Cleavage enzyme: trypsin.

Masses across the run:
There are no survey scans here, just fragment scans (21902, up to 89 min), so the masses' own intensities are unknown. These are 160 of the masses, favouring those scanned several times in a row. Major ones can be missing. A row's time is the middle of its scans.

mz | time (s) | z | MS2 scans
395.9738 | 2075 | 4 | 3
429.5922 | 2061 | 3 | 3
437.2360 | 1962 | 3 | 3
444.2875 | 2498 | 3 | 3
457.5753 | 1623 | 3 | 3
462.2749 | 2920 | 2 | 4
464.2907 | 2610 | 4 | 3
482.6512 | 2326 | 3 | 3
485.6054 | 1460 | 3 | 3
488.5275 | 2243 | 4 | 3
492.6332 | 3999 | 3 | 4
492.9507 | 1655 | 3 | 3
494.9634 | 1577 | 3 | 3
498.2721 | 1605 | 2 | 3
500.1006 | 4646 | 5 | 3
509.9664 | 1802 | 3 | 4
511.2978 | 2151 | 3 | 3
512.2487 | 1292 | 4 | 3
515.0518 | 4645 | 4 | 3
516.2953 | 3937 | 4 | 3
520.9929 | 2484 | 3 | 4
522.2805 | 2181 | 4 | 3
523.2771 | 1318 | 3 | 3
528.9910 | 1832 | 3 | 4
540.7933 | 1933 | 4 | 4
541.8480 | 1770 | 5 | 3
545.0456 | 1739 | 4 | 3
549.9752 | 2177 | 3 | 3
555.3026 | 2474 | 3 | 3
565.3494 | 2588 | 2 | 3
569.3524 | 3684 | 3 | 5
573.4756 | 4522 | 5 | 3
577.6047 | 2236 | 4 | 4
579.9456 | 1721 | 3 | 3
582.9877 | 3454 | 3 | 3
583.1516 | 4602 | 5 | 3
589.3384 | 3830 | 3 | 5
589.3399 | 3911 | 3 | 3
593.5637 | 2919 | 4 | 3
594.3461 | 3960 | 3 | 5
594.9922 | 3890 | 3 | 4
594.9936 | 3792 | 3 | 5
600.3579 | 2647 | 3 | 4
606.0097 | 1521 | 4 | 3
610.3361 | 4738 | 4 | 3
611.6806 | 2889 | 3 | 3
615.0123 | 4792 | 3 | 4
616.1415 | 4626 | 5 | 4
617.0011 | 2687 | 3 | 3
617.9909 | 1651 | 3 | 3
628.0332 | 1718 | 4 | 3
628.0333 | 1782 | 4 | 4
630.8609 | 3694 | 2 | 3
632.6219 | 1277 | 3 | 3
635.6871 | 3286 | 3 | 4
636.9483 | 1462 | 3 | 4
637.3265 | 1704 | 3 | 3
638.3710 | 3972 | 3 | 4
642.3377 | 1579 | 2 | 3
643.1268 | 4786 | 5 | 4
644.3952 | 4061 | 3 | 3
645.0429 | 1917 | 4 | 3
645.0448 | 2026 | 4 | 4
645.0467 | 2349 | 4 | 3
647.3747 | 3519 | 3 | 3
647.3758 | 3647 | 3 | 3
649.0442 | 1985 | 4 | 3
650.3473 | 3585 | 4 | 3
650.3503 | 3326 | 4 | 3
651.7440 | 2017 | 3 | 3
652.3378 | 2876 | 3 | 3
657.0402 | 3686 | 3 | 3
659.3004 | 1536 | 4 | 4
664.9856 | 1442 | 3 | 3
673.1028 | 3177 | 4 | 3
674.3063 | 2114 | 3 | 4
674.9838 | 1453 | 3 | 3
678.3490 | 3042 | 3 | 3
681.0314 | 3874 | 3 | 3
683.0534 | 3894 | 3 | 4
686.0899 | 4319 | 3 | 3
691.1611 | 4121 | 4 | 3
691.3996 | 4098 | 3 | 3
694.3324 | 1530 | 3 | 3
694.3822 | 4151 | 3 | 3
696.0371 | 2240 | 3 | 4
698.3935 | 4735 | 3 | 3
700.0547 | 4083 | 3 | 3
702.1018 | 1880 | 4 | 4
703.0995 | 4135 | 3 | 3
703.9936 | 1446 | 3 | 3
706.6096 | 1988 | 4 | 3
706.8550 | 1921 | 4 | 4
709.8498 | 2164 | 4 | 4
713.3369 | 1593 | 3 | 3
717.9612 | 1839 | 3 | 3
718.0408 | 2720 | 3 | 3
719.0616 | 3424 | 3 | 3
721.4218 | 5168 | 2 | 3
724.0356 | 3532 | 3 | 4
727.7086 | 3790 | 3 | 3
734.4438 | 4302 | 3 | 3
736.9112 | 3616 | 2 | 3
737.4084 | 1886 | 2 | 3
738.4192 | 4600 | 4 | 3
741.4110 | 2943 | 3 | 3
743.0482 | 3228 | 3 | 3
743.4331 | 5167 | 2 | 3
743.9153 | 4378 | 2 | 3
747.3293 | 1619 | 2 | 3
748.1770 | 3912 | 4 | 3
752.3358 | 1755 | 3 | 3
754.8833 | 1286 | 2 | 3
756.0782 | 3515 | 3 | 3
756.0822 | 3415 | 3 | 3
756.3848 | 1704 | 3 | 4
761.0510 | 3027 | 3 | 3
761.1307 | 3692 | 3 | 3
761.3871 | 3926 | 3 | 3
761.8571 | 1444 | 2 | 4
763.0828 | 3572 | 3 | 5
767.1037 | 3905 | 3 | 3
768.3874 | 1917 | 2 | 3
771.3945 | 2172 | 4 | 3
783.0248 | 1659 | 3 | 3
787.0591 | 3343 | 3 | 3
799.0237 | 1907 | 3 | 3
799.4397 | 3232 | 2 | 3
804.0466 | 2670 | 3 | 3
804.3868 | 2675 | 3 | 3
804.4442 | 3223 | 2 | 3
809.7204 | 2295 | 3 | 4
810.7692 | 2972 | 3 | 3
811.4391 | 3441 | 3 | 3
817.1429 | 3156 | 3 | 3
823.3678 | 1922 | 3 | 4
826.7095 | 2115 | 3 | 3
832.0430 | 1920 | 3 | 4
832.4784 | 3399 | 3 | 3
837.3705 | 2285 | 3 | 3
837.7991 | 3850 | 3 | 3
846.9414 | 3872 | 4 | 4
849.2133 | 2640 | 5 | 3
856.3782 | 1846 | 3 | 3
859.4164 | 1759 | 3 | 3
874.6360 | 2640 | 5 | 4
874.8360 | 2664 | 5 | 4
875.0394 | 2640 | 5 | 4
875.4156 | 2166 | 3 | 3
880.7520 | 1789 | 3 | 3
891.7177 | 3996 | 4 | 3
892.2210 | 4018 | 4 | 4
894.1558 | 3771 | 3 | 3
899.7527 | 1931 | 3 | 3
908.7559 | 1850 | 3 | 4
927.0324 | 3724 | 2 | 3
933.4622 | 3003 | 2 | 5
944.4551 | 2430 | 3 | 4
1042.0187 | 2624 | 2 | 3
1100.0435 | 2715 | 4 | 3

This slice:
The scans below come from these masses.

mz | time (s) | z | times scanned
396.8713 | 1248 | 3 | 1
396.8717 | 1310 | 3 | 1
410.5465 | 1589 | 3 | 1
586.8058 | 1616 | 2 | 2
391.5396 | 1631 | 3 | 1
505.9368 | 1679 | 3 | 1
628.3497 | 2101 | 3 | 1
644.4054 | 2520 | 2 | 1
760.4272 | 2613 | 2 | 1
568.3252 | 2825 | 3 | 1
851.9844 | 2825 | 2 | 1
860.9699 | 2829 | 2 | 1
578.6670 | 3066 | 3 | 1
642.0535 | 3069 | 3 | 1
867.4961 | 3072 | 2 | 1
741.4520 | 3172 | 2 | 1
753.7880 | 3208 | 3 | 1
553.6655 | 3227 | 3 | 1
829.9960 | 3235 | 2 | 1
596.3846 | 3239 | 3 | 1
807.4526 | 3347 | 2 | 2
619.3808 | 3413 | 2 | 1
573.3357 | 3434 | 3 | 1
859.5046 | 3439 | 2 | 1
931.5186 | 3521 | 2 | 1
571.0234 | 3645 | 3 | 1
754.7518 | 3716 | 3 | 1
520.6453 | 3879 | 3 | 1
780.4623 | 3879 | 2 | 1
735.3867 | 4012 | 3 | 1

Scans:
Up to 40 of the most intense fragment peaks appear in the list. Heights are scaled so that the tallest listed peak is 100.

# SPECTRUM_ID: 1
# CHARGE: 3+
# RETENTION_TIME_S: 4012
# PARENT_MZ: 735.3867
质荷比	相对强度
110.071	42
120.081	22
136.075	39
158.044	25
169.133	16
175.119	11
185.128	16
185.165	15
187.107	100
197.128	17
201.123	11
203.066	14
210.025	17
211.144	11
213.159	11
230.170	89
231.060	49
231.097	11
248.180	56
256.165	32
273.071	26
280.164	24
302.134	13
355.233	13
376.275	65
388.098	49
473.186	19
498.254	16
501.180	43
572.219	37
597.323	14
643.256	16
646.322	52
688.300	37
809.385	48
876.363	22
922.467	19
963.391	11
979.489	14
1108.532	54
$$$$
Peak identities:
mz,ion
187.107,y2+
230.170,tag ion
1108.532,b8+
646.322,b4+
809.385,b5+
136.075,Y immonium
922.467,b6+
498.254,internal-PVTEA
979.489,b7+
597.323,internal-PVTEAV
302.134,internal-TEA
Ranking: {"(+229.16)-TAEDYLGEPVTEAVITVPA": "good, 90%"}

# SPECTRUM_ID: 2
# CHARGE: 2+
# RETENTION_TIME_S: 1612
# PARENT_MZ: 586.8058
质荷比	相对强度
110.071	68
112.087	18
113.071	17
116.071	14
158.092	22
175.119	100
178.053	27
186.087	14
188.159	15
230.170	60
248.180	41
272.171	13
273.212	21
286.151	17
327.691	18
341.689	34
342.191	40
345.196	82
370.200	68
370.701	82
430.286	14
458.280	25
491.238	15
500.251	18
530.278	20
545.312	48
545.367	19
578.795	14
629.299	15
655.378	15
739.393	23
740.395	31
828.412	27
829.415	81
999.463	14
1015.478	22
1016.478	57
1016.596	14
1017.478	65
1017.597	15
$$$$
Peak identities:
mz,ion
175.119,y1+
345.196,b1+
370.200,b5++
110.071,H immonium
230.170,tag ion
545.312,b3+
341.689,b4++
828.412,y7+
458.280,b2+
739.393,b5+
158.092,y1-NH3+
112.087,R-NH3 immonium
286.151,y2-NH3+
491.238,y4+
430.286,a2+
Ranking: {"(+229.16)-DLSHGMQR": "firm, 99%"}

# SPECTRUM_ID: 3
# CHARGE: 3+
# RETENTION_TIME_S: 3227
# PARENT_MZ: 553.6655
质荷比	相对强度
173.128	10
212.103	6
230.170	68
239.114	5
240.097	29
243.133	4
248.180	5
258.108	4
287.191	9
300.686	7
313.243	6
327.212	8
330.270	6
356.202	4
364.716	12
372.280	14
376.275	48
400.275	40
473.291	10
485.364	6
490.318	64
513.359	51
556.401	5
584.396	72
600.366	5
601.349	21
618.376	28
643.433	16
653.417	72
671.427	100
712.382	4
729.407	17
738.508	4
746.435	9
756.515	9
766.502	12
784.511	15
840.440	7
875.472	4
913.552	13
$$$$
Peak identities:
mz,ion
671.427,b5+
584.396,b4+
653.417,b5-H2O+
230.170,tag ion
490.318,y2+
513.359,b3+
376.275,y1+
400.275,b2+
240.097,internal-EQ-H2O
618.376,y3+
601.349,y3-NH3+
729.407,y4-NH3+
643.433,a5+
784.511,b6+
372.280,a2+
913.552,b7+
766.502,b6-H2O+
473.291,y2-NH3+
746.435,y4+
756.515,a6+
287.191,b1+
485.364,a3+
556.401,a4+
600.366,y3-H2O+
875.472,y5+
258.108,internal-EQ
243.133,internal-IE
Ranking: {"(+229.16)-GILASIEQQNK(+229.16)": "firm, 99%"}

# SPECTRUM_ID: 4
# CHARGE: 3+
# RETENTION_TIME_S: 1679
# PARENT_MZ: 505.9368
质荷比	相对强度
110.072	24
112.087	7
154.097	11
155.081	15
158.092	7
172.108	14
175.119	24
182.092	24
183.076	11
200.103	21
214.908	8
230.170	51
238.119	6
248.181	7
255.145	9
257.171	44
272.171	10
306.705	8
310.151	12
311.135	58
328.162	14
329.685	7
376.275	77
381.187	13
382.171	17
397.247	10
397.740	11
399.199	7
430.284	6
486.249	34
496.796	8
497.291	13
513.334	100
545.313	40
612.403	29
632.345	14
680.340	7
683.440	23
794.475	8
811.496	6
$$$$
Peak identities:
mz,ion
230.170,tag ion
545.313,b3+
486.249,y8++
175.119,y1+
632.345,b4+
272.171,y2+
255.145,y2-NH3+
329.685,y5++
158.092,y1-NH3+
112.087,R-NH3 immonium
430.284,b2+
Ranking: {"(+229.16)-LSDSPERETPR": "firm, 99%"}

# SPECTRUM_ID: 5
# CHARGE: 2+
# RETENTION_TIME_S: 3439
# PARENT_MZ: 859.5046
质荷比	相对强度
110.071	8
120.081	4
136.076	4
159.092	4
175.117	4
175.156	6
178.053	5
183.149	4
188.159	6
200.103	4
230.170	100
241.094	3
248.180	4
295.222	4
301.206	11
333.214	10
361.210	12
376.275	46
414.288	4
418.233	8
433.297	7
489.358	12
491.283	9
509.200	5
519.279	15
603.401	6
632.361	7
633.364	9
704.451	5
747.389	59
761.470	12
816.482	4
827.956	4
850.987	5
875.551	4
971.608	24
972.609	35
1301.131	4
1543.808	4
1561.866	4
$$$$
Peak identities:
mz,ion
230.170,tag ion
747.389,b5+
376.275,y1+
971.608,y7+
519.279,b3+
489.358,y2+
761.470,y5+
361.210,b1+
333.214,a1+
491.283,a3+
418.233,b2+
632.361,b4+
603.401,y3+
850.987,prec-NH3++
704.451,y4+
Ranking: {"(+229.16)-MGTLDPLGTNIK(+229.16)": "good, 90%"}

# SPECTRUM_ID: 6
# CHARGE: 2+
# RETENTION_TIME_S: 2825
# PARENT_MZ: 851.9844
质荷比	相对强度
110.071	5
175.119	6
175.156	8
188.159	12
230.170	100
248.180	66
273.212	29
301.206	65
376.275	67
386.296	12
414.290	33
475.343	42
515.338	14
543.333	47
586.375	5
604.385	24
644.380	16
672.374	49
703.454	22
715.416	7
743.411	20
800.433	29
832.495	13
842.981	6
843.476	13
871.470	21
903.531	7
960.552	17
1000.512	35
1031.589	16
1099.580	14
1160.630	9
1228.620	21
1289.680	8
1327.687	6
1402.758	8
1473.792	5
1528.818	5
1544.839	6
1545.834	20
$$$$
Peak identities:
mz,ion
230.170,tag ion
376.275,y1+
301.206,b1+
672.374,b4+
543.333,b3+
475.343,y2+
1000.512,b8+
414.290,b2+
800.433,b6+
273.212,a1+
604.385,y3+
703.454,y4+
1228.620,b10+
871.470,b7+
743.411,b5+
960.552,y7+
644.380,a4+
1031.589,y8+
515.338,a3+
1099.580,b9+
832.495,y5+
843.476,prec-NH3++
386.296,a2+
1160.630,y9+
1402.758,y11+
1289.680,y10+
715.416,a5+
903.531,y6+
842.981,prec-H2O++
1327.687,b11+
586.375,y3-H2O+
Ranking: {"(+229.16)-ALEEAGAEVEVK(+229.16)": "firm, 99%"}

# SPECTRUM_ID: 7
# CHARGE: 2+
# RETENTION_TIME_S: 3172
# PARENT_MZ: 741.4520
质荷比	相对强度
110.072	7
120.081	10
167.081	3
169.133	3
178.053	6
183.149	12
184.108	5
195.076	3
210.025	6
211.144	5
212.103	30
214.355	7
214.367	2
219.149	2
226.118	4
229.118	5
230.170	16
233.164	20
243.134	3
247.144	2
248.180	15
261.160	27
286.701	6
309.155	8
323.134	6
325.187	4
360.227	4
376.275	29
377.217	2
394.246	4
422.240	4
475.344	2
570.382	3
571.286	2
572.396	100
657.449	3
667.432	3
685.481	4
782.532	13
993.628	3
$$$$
Peak identities:
mz,ion
572.396,y3+
212.103,internal-PN
376.275,y1+
261.160,b2+
233.164,a2+
230.170,tag ion
782.532,y5+
183.149,internal-PI-CO
120.081,F immonium
309.155,internal-PNP
184.108,internal-PN-CO
229.118,internal-VE
211.144,internal-PI
325.187,internal-NPI
360.227,b3+
685.481,y4+
422.240,internal-PNPI
993.628,y7+
219.149,internal-FV-CO
247.144,internal-FV
475.344,y2+
Ranking: {"LFVEPNPIPVK(+229.16)": "firm, 99%"}

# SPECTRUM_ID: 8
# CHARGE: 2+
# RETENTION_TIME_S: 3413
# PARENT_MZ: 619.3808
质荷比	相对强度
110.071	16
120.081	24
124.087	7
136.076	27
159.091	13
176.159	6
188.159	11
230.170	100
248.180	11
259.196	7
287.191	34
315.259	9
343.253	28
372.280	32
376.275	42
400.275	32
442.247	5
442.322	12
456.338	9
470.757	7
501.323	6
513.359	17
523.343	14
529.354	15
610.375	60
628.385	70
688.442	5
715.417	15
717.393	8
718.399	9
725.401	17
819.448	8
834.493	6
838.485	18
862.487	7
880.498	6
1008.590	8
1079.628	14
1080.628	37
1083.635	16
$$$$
Peak identities:
mz,ion
230.170,tag ion
628.385,b4+
610.375,y3+
376.275,y1+
287.191,b1+
400.275,b2+
372.280,a2+
120.081,F immonium
838.485,y5+
513.359,b3+
725.401,y4+
715.417,b5+
523.343,y2+
862.487,b6+
259.196,a1+
834.493,a6+
Ranking: {"(+229.16)-GILDSFK(+229.16)": "firm, 99%"}

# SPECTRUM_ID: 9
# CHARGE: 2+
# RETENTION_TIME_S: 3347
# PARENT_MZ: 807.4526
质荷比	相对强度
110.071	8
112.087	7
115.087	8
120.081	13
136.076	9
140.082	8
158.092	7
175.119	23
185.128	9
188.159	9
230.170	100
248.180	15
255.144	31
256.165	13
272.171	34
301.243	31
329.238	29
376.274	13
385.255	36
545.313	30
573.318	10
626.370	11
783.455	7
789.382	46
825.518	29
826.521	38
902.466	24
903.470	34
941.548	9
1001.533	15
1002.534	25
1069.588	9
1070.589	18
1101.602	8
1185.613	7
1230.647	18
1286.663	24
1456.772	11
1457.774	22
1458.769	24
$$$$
Peak identities:
mz,ion
230.170,tag ion
789.382,b5+
385.255,y3+
272.171,y2+
255.144,y2-NH3+
301.243,a1+
545.313,b3+
329.238,b1+
825.518,y7+
902.466,b6+
175.119,y1+
1001.533,b7+
1069.588,y9+
112.087,R-NH3 immonium
158.092,y1-NH3+
Ranking: {"(+229.16)-VTDEDLVVEIPR": "firm, 99%"}

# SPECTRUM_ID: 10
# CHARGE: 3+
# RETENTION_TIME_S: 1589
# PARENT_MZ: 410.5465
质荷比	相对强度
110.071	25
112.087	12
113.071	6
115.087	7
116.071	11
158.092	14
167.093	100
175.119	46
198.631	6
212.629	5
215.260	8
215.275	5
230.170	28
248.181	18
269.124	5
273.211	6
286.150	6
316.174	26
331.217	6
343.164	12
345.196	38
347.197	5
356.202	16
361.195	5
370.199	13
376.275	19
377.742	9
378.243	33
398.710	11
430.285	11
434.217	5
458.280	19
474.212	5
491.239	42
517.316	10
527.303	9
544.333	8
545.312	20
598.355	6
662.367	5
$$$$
Relative to scan 2, this peptide measures about 57.02 Da heavier. Shared peaks include that scan's b1+, b2+, b3+, y1+ and y4+. Moved by the same mass, divided by the ion's charge: scan 2's b4++ to 370.199, b5++ to 398.710.
Peak identities:
mz,ion
175.119,y1+
491.239,y4+
345.196,b1+
230.170,tag ion
110.071,H immonium
545.312,b3+
458.280,b2+
158.092,y1-NH3+
370.199,b4++
343.164,y5++
112.087,R-NH3 immonium
398.710,b5++
430.285,a2+
517.316,a3+
527.303,b3-H2O+
286.150,y2-NH3+
361.195,b4-H2O++
434.217,y3+
474.212,y4-NH3+
Ranking: {"(+229.16)-DLSH(+57.02)GMQR": "good, 90%"}

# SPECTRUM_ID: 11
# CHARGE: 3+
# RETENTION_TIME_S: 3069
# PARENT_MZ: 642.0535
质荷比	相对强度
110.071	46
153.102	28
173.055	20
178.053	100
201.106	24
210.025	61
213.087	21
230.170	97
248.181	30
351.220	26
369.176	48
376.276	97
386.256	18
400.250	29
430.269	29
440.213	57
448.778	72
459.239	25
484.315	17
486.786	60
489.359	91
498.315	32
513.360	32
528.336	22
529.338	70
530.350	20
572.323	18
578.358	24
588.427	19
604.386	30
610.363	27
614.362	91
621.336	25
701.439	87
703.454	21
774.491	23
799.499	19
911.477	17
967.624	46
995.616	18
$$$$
Peak identities:
mz,ion
230.170,tag ion
376.276,y1+
489.359,y2+
701.439,y4+
448.778,b6++
967.624,a7+
498.315,b7++
604.386,y3+
400.250,b5++
351.220,y4++
799.499,b5+
995.616,b7+
Ranking: {"(+229.16)-RLQTAPVPMPDLK(+229.16)": "firm, 99%"}

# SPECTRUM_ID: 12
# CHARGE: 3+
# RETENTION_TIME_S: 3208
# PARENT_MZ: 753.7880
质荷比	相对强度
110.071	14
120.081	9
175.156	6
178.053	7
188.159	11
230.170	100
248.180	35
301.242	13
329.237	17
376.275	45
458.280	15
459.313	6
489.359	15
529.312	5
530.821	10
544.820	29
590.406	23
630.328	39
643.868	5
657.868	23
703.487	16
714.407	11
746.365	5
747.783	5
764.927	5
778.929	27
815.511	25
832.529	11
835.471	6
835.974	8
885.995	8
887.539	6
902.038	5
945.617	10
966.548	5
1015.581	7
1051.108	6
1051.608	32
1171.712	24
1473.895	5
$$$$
Peak identities:
mz,ion
230.170,tag ion
376.275,y1+
630.328,b4+
544.820,b6++
778.929,b10++
815.511,y10++
1171.712,y8+
590.406,y3+
657.868,b8++
329.237,b1+
703.487,y4+
489.359,y2+
458.280,b2+
301.242,a1+
832.529,y5+
714.407,b9++
945.617,y6+
835.974,b11++ isotope
885.995,b12++
835.471,b11++
459.313,internal-TK(+229.16)
747.783,prec-H2O+++
Ranking: {"(+229.16)-VEGDTK(+229.16)PELELTLK(+229.16)": "firm, 99%"}

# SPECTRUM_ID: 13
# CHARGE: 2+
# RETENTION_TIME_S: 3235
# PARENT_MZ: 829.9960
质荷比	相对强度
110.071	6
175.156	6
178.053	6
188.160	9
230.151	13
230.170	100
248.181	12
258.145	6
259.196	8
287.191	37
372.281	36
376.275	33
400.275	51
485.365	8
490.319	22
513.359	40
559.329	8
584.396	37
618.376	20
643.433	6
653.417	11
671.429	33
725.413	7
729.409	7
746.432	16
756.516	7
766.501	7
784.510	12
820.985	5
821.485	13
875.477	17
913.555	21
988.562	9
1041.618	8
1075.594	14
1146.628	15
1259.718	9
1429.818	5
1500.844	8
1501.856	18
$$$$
The same neutral mass as scan 3, at another charge and at about the same time. Shared peaks include that scan's b5+, b6+, b7+, y1+, y2+, y3+, y4+ and y5+.
Peak identities:
mz,ion
230.170,tag ion
400.275,b2+
513.359,b3+
287.191,b1+
584.396,b4+
372.281,a2+
376.275,y1+
671.429,b5+
490.319,y2+
913.555,b7+
618.376,y3+
875.477,y5+
746.432,y4+
1146.628,y8+
1075.594,y7+
821.485,prec-NH3++
784.510,b6+
653.417,b5-H2O+
1259.718,y9+
988.562,y6+
1041.618,b8+
485.365,a3+
259.196,a1+
729.409,y4-NH3+
766.501,b6-H2O+
756.516,a6+
643.433,a5+
820.985,prec-H2O++
Ranking: {"(+229.16)-GILASIEQQNK(+229.16)": "firm, 99%"}

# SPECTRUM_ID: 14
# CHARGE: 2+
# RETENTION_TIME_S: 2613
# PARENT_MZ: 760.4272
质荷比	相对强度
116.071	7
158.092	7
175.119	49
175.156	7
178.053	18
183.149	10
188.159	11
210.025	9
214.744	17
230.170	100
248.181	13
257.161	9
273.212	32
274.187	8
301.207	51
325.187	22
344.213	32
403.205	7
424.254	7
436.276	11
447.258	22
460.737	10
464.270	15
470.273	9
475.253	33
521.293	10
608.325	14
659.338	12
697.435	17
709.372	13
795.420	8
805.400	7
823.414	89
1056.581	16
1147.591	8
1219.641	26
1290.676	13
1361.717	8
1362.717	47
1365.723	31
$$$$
Peak identities:
mz,ion
230.170,tag ion
823.414,b6+
301.207,b1+
175.119,y1+
273.212,a1+
1219.641,y11+
325.187,internal-NPI
697.435,y6+
1056.581,y10+
464.270,b2+
608.325,b4+
709.372,b5+
436.276,a2+
521.293,b3+
257.161,y2-NH3+
470.273,y4-NH3+
795.420,a6+
1147.591,b9+
274.187,y2+
805.400,b6-H2O+
158.092,y1-NH3+
424.254,internal-PINV
Ranking: {"(+229.16)-AYGSTNPINVVR": "firm, 99%"}

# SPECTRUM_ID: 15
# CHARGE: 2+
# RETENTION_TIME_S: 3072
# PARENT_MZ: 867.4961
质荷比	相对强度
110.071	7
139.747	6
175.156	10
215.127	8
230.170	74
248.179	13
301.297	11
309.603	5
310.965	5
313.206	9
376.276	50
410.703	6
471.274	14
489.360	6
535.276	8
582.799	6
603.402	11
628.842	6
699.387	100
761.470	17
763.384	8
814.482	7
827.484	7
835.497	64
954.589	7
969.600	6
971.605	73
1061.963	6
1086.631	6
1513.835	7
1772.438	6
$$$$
Compared with scan 5, the neutral mass is about 15.98 Da heavier. Shared peaks include scan 5's y1+, y2+, y3+, y5+ and y7+. Shifted by that mass: that scan's b5+ to 763.384.
Peak identities:
mz,ion
699.387,b5-CH4SO+
230.170,tag ion
971.605,y7+
835.497,prec-CH4SO++
376.276,y1+
761.470,y5+
471.274,b3-CH4SO+
603.402,y3+
763.384,b5+
535.276,b3+
954.589,y7-NH3+
1086.631,y8+
489.360,y2+
Ranking: {"(+229.16)-M(+15.99)GTLDPLGTNIK(+229.16)": "firm, 99%"}

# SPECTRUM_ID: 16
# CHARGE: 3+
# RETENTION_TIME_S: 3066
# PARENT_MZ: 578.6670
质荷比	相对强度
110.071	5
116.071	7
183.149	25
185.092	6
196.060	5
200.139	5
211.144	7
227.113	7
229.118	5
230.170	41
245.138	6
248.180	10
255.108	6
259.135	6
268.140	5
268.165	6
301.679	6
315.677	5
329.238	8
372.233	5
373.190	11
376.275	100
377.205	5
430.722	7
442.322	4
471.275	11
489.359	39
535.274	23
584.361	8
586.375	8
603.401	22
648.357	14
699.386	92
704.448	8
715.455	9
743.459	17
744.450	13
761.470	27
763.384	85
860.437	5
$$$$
Same neutral mass as scan 15, at another charge and at about the same time. Recurring here: scan 15's b3+, b5+, y1+, y2+, y3+ and y5+.
Peak identities:
mz,ion
376.275,y1+
699.386,b5-CH4SO+
763.384,b5+
230.170,tag ion
489.359,y2+
761.470,y5+
183.149,internal-PL-CO
535.274,b3+
603.401,y3+
743.459,y5-H2O+
648.357,b4+
744.450,y5-NH3+
471.275,b3-CH4SO+
584.361,b4-CH4SO+
704.448,y4+
586.375,y3-NH3+
211.144,internal-PL
268.165,internal-PLG
372.233,y5-H2O++
860.437,b6+
229.118,internal-LD
377.205,b1+
Ranking: {"(+229.16)-M(+15.99)GTLDPLGTNIK(+229.16)": "firm, 99%"}

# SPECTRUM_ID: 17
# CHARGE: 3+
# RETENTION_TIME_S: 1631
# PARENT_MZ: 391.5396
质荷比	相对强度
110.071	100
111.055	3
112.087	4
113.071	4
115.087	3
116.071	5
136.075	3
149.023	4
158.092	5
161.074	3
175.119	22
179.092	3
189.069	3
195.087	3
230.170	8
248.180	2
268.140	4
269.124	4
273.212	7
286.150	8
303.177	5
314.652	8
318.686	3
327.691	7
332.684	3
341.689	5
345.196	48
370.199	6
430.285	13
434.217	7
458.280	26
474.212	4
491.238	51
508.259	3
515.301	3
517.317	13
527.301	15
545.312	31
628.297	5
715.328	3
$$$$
The same neutral mass as scan 2, in a different charge state and at about the same time. Shared peaks include that scan's b1+, b2+, b3+, b4++, b5++, y1+ and y4+.
Peak identities:
mz,ion
110.071,H immonium
491.238,y4+
345.196,b1+
545.312,b3+
458.280,b2+
175.119,y1+
527.301,b3-H2O+
517.317,a3+
430.285,a2+
314.652,y5++
286.150,y2-NH3+
230.170,tag ion
434.217,y3+
370.199,b5++
158.092,y1-NH3+
628.297,y5+
341.689,b4++
303.177,y2+
474.212,y4-NH3+
112.087,R-NH3 immonium
161.074,internal-GM-CO
189.069,internal-GM
195.087,internal-HG
332.684,b4-H2O++
715.328,y6+
Ranking: {"(+229.16)-DLSHGMQR": "firm, 99%"}

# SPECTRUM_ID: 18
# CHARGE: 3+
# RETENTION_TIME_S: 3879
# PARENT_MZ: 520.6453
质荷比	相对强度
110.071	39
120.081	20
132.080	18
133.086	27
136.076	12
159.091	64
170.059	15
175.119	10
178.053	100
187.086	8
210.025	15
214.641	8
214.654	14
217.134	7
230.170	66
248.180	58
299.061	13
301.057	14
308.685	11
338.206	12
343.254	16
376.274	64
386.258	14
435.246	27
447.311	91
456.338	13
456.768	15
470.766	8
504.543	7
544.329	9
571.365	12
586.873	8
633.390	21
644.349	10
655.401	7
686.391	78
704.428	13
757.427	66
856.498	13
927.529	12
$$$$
Peak identities:
mz,ion
447.311,y2+
686.391,b4+
757.427,b5+
230.170,tag ion
159.091,W immonium
376.274,y1+
633.390,y3+
343.254,b1+
856.498,b6+
456.338,b2+
704.428,y4+
571.365,b3+
927.529,b7+
308.685,y3-NH3++
Ranking: {"(+229.16)-LIDDAVAWAK(+229.16)": "firm, 99%"}

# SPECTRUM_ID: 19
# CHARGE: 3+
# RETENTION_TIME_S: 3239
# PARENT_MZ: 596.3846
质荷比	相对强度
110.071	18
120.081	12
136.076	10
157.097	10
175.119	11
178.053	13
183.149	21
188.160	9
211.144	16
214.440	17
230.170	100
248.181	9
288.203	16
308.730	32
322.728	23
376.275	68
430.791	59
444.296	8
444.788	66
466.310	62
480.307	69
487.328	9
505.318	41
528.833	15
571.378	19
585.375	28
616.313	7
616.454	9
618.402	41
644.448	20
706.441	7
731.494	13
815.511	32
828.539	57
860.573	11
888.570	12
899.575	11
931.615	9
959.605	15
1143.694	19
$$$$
Peak identities:
mz,ion
230.170,tag ion
480.307,b5++
376.275,y1+
444.788,b4++
828.539,y5+
505.318,y2+
618.402,y3+
585.375,b7++
322.728,b2++
183.149,internal-PL-CO
644.448,b2+
1143.694,y8+
211.144,internal-PL
959.605,b5+
528.833,b6++
120.081,F immonium
888.570,b4+
899.575,y6+
860.573,a4+
931.615,a5+
616.454,a2+
706.441,b9++
Ranking: {"(+229.16)-GK(+229.16)PFAPLLEK(+229.16)": "firm, 99%"}

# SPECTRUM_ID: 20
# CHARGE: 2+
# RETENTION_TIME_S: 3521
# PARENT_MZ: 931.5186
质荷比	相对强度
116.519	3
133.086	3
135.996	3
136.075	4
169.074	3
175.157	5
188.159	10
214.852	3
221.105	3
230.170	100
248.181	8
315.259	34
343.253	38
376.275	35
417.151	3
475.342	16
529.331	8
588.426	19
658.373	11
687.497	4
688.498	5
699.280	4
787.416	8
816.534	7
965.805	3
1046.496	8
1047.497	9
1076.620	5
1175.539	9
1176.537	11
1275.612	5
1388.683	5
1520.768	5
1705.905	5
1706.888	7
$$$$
Peak identities:
mz,ion
230.170,tag ion
343.253,b1+
376.275,y1+
315.259,a1+
588.426,y3+
475.342,y2+
658.373,b3+
1176.537,b8+ isotope
1175.539,b8+
1047.497,b7+ isotope
529.331,b2+
787.416,b4+
1046.496,b7+
816.534,y5+
687.497,y4+
Ranking: {"(+229.16)-IWEEGSDEVLVK(+229.16)": "firm, 99%"}

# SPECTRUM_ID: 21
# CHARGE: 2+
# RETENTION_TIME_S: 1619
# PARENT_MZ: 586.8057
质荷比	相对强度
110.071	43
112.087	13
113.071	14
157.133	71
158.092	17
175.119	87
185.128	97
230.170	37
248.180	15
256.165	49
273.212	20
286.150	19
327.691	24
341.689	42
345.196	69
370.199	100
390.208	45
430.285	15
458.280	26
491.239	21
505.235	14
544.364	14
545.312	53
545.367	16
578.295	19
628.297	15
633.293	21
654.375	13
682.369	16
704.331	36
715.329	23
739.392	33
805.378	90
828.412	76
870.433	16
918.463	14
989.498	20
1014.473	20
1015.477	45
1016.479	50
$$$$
The same neutral mass as scan 17, at another charge and at about the same time. Shared peaks include scan 17's b2+, b3+, b4++, b5++, y1+, y4+, y5+ and y6+.
Peak identities:
mz,ion
370.199,b5++
175.119,y1+
828.412,y7+
345.196,b1+
545.312,b3+
110.071,H immonium
341.689,b4++
230.170,tag ion
739.392,b5+
458.280,b2+
715.329,y6+
491.239,y4+
286.150,y2-NH3+
578.295,prec-NH3++
158.092,y1-NH3+
682.369,b4+
870.433,b6+
430.285,a2+
628.297,y5+
112.087,R-NH3 immonium
654.375,a4+
Ranking: {"(+229.16)-DLSHGMQR": "firm, 99%"}

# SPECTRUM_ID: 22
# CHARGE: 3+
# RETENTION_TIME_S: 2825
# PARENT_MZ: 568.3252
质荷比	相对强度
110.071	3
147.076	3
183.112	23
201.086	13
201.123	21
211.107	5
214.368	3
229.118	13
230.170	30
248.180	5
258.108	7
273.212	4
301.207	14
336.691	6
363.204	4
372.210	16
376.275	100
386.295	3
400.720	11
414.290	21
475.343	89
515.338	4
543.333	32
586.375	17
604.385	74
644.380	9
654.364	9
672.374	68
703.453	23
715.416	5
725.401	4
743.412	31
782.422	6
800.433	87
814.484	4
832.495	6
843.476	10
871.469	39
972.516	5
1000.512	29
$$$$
Same neutral mass as scan 6, in a different charge state and at about the same time. Shared peaks include that scan's b6+, b7+, b8+, y1+, y2+, y3+, y4+ and y5+.
Peak identities:
mz,ion
376.275,y1+
475.343,y2+
800.433,b6+
604.385,y3+
672.374,b4+
871.469,b7+
543.333,b3+
743.412,b5+
230.170,tag ion
1000.512,b8+
703.453,y4+
414.290,b2+
201.123,internal-EV-CO
586.375,y3-H2O+
301.207,b1+
229.118,internal-EV
201.086,internal-EA
843.476,a7+
644.380,a4+
654.364,b4-H2O+
258.108,internal-EAG
832.495,y5+
782.422,b6-H2O+
211.107,internal-EV-H2O
972.516,a8+
715.416,a5+
515.338,a3+
725.401,b5-H2O+
273.212,a1+
814.484,y5-H2O+
386.295,a2+
Ranking: {"(+229.16)-ALEEAGAEVEVK(+229.16)": "firm, 99%"}

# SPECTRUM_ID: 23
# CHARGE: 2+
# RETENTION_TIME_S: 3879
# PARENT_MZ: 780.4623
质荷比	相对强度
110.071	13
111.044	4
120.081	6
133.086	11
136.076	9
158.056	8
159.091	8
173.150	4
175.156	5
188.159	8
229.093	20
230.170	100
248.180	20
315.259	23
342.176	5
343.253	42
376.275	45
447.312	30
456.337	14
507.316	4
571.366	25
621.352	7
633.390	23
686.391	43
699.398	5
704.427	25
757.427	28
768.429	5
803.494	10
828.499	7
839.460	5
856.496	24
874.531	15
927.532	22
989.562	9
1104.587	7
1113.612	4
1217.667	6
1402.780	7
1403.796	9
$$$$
The same neutral mass as scan 18, at another charge and at about the same time. The peaks in common include that scan's b4+, b5+, b6+, b7+, y1+, y2+, y3+ and y4+.
Peak identities:
mz,ion
230.170,tag ion
376.275,y1+
686.391,b4+
343.253,b1+
447.312,y2+
757.427,b5+
704.427,y4+
571.366,b3+
856.496,b6+
315.259,a1+
633.390,y3+
927.532,b7+
874.531,y6+
456.337,b2+
803.494,y5+
989.562,y7+
159.091,W immonium
828.499,a6+
1104.587,y8+
1217.667,y9+
1113.612,b8+
Ranking: {"(+229.16)-LIDDAVAWAK(+229.16)": "firm, 99%"}

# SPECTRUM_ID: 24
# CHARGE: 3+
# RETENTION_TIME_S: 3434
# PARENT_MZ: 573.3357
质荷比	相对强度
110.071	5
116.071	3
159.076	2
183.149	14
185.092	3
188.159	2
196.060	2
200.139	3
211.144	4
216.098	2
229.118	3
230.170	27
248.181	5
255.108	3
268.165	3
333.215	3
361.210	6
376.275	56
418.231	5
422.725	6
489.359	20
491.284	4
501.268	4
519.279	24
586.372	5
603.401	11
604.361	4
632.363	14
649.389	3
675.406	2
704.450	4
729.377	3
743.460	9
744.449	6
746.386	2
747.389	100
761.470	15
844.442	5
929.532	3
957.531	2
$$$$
The same neutral mass as scan 5, in a different charge state and at about the same time. The peaks in common include that scan's b3+, b4+, b5+, y1+, y2+, y3+, y4+ and y5+.
Peak identities:
mz,ion
747.389,b5+
376.275,y1+
230.170,tag ion
519.279,b3+
489.359,y2+
761.470,y5+
183.149,internal-PL-CO
632.363,b4+
603.401,y3+
743.460,y5-H2O+
361.210,b1+
744.449,y5-NH3+
418.231,b2+
586.372,y3-NH3+
844.442,b6+
211.144,internal-PL
501.268,b3-H2O+
704.450,y4+
491.284,a3+
268.165,internal-PLG
229.118,internal-LD
333.215,a1+
929.532,a7+
729.377,b5-H2O+
159.076,internal-GT
957.531,b7+
216.098,internal-TN
Ranking: {"(+229.16)-MGTLDPLGTNIK(+229.16)": "firm, 99%"}

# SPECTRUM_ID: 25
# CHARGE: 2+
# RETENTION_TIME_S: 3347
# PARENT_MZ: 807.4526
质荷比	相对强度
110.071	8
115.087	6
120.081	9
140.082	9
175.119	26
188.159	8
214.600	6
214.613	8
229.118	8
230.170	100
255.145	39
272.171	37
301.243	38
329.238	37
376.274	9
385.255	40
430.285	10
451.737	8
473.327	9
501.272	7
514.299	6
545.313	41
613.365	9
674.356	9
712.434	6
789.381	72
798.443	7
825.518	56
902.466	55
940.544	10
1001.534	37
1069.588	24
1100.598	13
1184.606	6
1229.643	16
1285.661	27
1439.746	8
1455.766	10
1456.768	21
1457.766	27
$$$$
Same precursor as scan 9 and at about the same time. The peaks in common include scan 9's b5+, b6+, b7+, y1+, y2+, y3+, y7+ and y9+.
Peak identities:
mz,ion
230.170,tag ion
789.381,b5+
825.518,y7+
902.466,b6+
545.313,b3+
385.255,y3+
255.145,y2-NH3+
301.243,a1+
272.171,y2+
329.238,b1+
1001.534,b7+
1285.661,y11+
175.119,y1+
1069.588,y9+
1229.643,b9+
1100.598,b8+
940.544,y8+
430.285,b2+
613.365,y5+
674.356,b4+
229.118,internal-DL
798.443,prec-H2O++
514.299,y4+
712.434,y6+
1184.606,y10+
Ranking: {"(+229.16)-VTDEDLVVEIPR": "firm, 99%"}

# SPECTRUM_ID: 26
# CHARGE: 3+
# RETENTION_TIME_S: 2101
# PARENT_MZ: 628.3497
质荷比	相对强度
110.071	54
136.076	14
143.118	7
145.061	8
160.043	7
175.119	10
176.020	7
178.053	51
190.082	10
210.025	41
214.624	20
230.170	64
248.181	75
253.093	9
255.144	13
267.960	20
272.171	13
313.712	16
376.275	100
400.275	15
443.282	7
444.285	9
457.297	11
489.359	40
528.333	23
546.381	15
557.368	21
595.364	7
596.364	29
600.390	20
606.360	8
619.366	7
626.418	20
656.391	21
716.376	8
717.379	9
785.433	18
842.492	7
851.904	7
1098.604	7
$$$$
Peak identities:
mz,ion
376.275,y1+
230.170,tag ion
110.071,H immonium
489.359,y2+
528.333,b4+
656.391,b5+
626.418,y3+
785.433,b6+
313.712,y3++
400.275,b2+
457.297,b3+
842.492,y5+
1098.604,y8+
Ranking: {"(+229.16)-GLGAQEQGATDHIK(+229.16)": "firm, 99%"}

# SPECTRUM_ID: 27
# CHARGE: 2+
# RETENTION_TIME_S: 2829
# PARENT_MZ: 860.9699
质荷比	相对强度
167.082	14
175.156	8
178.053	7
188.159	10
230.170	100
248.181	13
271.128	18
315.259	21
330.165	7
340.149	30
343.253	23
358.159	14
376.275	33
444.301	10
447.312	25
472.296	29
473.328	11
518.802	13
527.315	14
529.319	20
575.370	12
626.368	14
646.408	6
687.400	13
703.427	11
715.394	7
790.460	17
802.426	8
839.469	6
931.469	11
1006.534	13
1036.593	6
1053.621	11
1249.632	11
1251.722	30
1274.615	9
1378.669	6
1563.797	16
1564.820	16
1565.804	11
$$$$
Peak identities:
mz,ion
230.170,tag ion
376.275,y1+
472.296,b2+
447.312,y2+
343.253,b1+
315.259,a1+
529.319,b3+
790.460,y6+
1006.534,y8+
687.400,a4+
575.370,y3+
931.469,b6+
703.427,y5+
1249.632,y10+
444.301,a2+
1274.615,b10+
802.426,b5+
715.394,b4+
1378.669,y11+
646.408,y4+
Ranking: {"(+229.16)-LEGWSESGAQAK(+229.16)": "firm, 99%"}

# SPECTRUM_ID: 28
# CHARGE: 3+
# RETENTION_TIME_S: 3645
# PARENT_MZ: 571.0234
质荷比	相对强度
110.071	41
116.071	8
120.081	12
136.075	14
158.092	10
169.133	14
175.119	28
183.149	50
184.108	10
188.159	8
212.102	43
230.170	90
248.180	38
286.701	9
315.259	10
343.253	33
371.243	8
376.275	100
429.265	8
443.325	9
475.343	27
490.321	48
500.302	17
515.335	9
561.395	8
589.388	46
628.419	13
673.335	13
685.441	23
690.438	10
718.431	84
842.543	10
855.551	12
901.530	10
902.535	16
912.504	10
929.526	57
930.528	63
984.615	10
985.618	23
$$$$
Relative to scan 7, this peptide measures about 229.16 Da heavier. Shared peaks include that scan's y1+ and y2+. Moved by the same mass: scan 7's b2+ to 490.321, b3+ to 589.388.
Peak identities:
mz,ion
376.275,y1+
230.170,tag ion
718.431,b4+
930.528,b6+ isotope
929.526,b6+
490.321,b2+
589.388,b3+
212.102,internal-PN
343.253,b1+
475.343,y2+
120.081,F immonium
184.108,internal-PN-CO
315.259,a1+
912.504,b6-NH3+
690.438,a4+
901.530,a6+
286.701,y3++
561.395,a3+
Ranking: {"(+229.16)-LFVEPNPIPVK(+229.16)": "firm, 99%"}
Probably mixed in: (+229.16)-ATLLGLGLR [z=2] - y1+ 175.119, b3+ 515.335, b4+ 628.419, b5+ 685.441, y8+ 842.543, b7+ 855.551

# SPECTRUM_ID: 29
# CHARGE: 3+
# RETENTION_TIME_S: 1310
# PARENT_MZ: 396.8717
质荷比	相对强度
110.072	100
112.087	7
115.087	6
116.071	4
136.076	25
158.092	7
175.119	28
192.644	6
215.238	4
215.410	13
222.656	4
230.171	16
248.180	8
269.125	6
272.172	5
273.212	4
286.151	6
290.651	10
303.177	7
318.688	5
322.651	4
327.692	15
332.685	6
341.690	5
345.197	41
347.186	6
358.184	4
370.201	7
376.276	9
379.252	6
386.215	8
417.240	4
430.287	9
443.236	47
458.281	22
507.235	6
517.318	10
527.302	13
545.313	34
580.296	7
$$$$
Compared with scan 2, this peptide measures about 16.00 Da heavier. Recurring here: scan 2's b1+, b2+, b3+, b4++, b5++ and y1+. Moved by the same mass: that scan's y4+ to 507.235.
Peak identities:
mz,ion
110.072,H immonium
443.236,y4-CH4SO+
345.197,b1+
545.313,b3+
175.119,y1+
458.281,b2+
230.171,tag ion
527.302,b3-H2O+
517.318,a3+
290.651,y5-CH4SO++
430.287,a2+
386.215,y3-CH4SO+
580.296,y5-CH4SO+
370.201,b5++
112.087,R-NH3 immonium
158.092,y1-NH3+
303.177,y2+
507.235,y4+
286.151,y2-NH3+
332.685,b4-H2O++
341.690,b4++
322.651,y5++
Ranking: {"(+229.16)-DLSHGM(+15.99)QR": "firm, 99%"}

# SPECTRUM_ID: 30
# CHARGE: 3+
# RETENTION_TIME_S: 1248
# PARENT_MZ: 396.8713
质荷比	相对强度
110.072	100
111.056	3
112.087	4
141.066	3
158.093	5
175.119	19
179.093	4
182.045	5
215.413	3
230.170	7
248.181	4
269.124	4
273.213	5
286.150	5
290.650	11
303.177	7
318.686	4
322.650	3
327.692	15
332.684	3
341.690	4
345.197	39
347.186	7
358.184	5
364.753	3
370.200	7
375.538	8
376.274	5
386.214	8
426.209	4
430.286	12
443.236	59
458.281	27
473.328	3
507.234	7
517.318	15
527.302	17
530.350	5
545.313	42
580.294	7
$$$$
Same precursor as scan 29. Recurring here: scan 29's b2+, b3+, b4++, b5++, y1+, y2+, y4+ and y5++.
Peak identities:
mz,ion
110.072,H immonium
443.236,y4-CH4SO+
545.313,b3+
345.197,b1+
458.281,b2+
175.119,y1+
527.302,b3-H2O+
517.318,a3+
430.286,a2+
290.650,y5-CH4SO++
386.214,y3-CH4SO+
375.538,prec-CH4SO+++
230.170,tag ion
507.234,y4+
580.294,y5-CH4SO+
370.200,b5++
303.177,y2+
286.150,y2-NH3+
158.093,y1-NH3+
341.690,b4++
112.087,R-NH3 immonium
322.650,y5++
332.684,b4-H2O++
Ranking: {"(+229.16)-DLSHGM(+15.99)QR": "firm, 99%"}

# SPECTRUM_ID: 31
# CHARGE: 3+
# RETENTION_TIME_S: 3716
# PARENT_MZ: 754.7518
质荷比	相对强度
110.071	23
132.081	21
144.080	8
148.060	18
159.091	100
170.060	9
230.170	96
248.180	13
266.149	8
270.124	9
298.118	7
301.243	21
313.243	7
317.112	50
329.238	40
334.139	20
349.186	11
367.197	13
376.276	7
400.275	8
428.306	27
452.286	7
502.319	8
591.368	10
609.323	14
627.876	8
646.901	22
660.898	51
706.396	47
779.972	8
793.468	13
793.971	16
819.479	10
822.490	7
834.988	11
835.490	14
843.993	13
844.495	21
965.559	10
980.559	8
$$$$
Peak identities:
mz,ion
159.091,W immonium
230.170,tag ion
660.898,b8++
706.396,b4+
329.238,b1+
428.306,b2+
301.243,a1+
844.495,b12++ isotope
334.139,y2+
148.060,y1+
793.971,b11++ isotope
609.323,internal-PPATIE
835.490,b12-H2O++ isotope
793.468,b11++
367.197,internal-PPAT
843.993,b12++
834.988,b12-H2O++
819.479,b5+
591.368,b3+
266.149,internal-PPA
502.319,internal-SGK(+229.16)
Ranking: {"(+229.16)-VVYDISGK(+229.16)PPATIEWE": "firm, 99%"}

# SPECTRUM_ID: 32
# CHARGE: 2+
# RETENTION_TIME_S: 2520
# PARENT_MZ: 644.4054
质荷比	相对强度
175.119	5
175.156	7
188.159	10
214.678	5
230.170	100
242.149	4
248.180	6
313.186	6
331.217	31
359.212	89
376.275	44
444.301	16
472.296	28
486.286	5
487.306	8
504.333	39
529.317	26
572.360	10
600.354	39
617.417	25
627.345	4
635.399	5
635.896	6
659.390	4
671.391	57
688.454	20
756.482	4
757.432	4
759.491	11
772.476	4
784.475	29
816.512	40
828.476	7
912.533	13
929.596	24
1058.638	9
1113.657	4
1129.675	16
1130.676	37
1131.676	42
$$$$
Peak identities:
mz,ion
230.170,tag ion
359.212,b1+
671.391,b5+
376.275,y1+
816.512,y6+
504.333,y2+
600.354,b4+
331.217,a1+
784.475,b6+
472.296,b2+
529.317,b3+
617.417,y3+
929.596,y7+
688.454,y4+
444.301,a2+
912.533,b7+
759.491,y5+
572.360,a4+
487.306,y2-NH3+
313.186,internal-AIQ
635.896,prec-NH3++
635.399,prec-H2O++
242.149,internal-IQ
756.482,a6+
Ranking: {"(+229.16)-EIGAAIQK(+229.16)": "firm, 99%"}

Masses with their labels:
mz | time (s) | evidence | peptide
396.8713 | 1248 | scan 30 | (+229.16)-DLSHGM(+15.99)QR
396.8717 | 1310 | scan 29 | (+229.16)-DLSHGM(+15.99)QR
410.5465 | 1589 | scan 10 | (+229.16)-DLSH(+57.02)GMQR
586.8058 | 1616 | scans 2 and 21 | (+229.16)-DLSHGMQR
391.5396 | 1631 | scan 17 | (+229.16)-DLSHGMQR
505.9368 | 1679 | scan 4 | (+229.16)-LSDSPERETPR
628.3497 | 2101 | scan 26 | (+229.16)-GLGAQEQGATDHIK(+229.16)
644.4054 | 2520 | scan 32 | (+229.16)-EIGAAIQK(+229.16)
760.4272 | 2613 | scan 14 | (+229.16)-AYGSTNPINVVR
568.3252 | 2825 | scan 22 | (+229.16)-ALEEAGAEVEVK(+229.16)
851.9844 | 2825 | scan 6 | (+229.16)-ALEEAGAEVEVK(+229.16)
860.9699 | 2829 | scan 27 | (+229.16)-LEGWSESGAQAK(+229.16)
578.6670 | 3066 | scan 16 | (+229.16)-M(+15.99)GTLDPLGTNIK(+229.16)
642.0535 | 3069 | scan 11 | (+229.16)-RLQTAPVPMPDLK(+229.16)
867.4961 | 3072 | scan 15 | (+229.16)-M(+15.99)GTLDPLGTNIK(+229.16)
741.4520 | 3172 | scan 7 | LFVEPNPIPVK(+229.16)
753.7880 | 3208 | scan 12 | (+229.16)-VEGDTK(+229.16)PELELTLK(+229.16)
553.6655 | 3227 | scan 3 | (+229.16)-GILASIEQQNK(+229.16)
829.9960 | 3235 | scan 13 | (+229.16)-GILASIEQQNK(+229.16)
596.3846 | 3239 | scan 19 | (+229.16)-GK(+229.16)PFAPLLEK(+229.16)
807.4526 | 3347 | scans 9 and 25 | (+229.16)-VTDEDLVVEIPR
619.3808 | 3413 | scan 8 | (+229.16)-GILDSFK(+229.16)
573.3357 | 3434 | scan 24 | (+229.16)-MGTLDPLGTNIK(+229.16)
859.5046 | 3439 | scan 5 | (+229.16)-MGTLDPLGTNIK(+229.16)
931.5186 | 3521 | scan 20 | (+229.16)-IWEEGSDEVLVK(+229.16)
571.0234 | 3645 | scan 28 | (+229.16)-LFVEPNPIPVK(+229.16)
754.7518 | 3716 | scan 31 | (+229.16)-VVYDISGK(+229.16)PPATIEWE
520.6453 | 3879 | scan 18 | (+229.16)-LIDDAVAWAK(+229.16)
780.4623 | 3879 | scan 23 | (+229.16)-LIDDAVAWAK(+229.16)
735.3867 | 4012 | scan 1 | (+229.16)-TAEDYLGEPVTEAVITVPA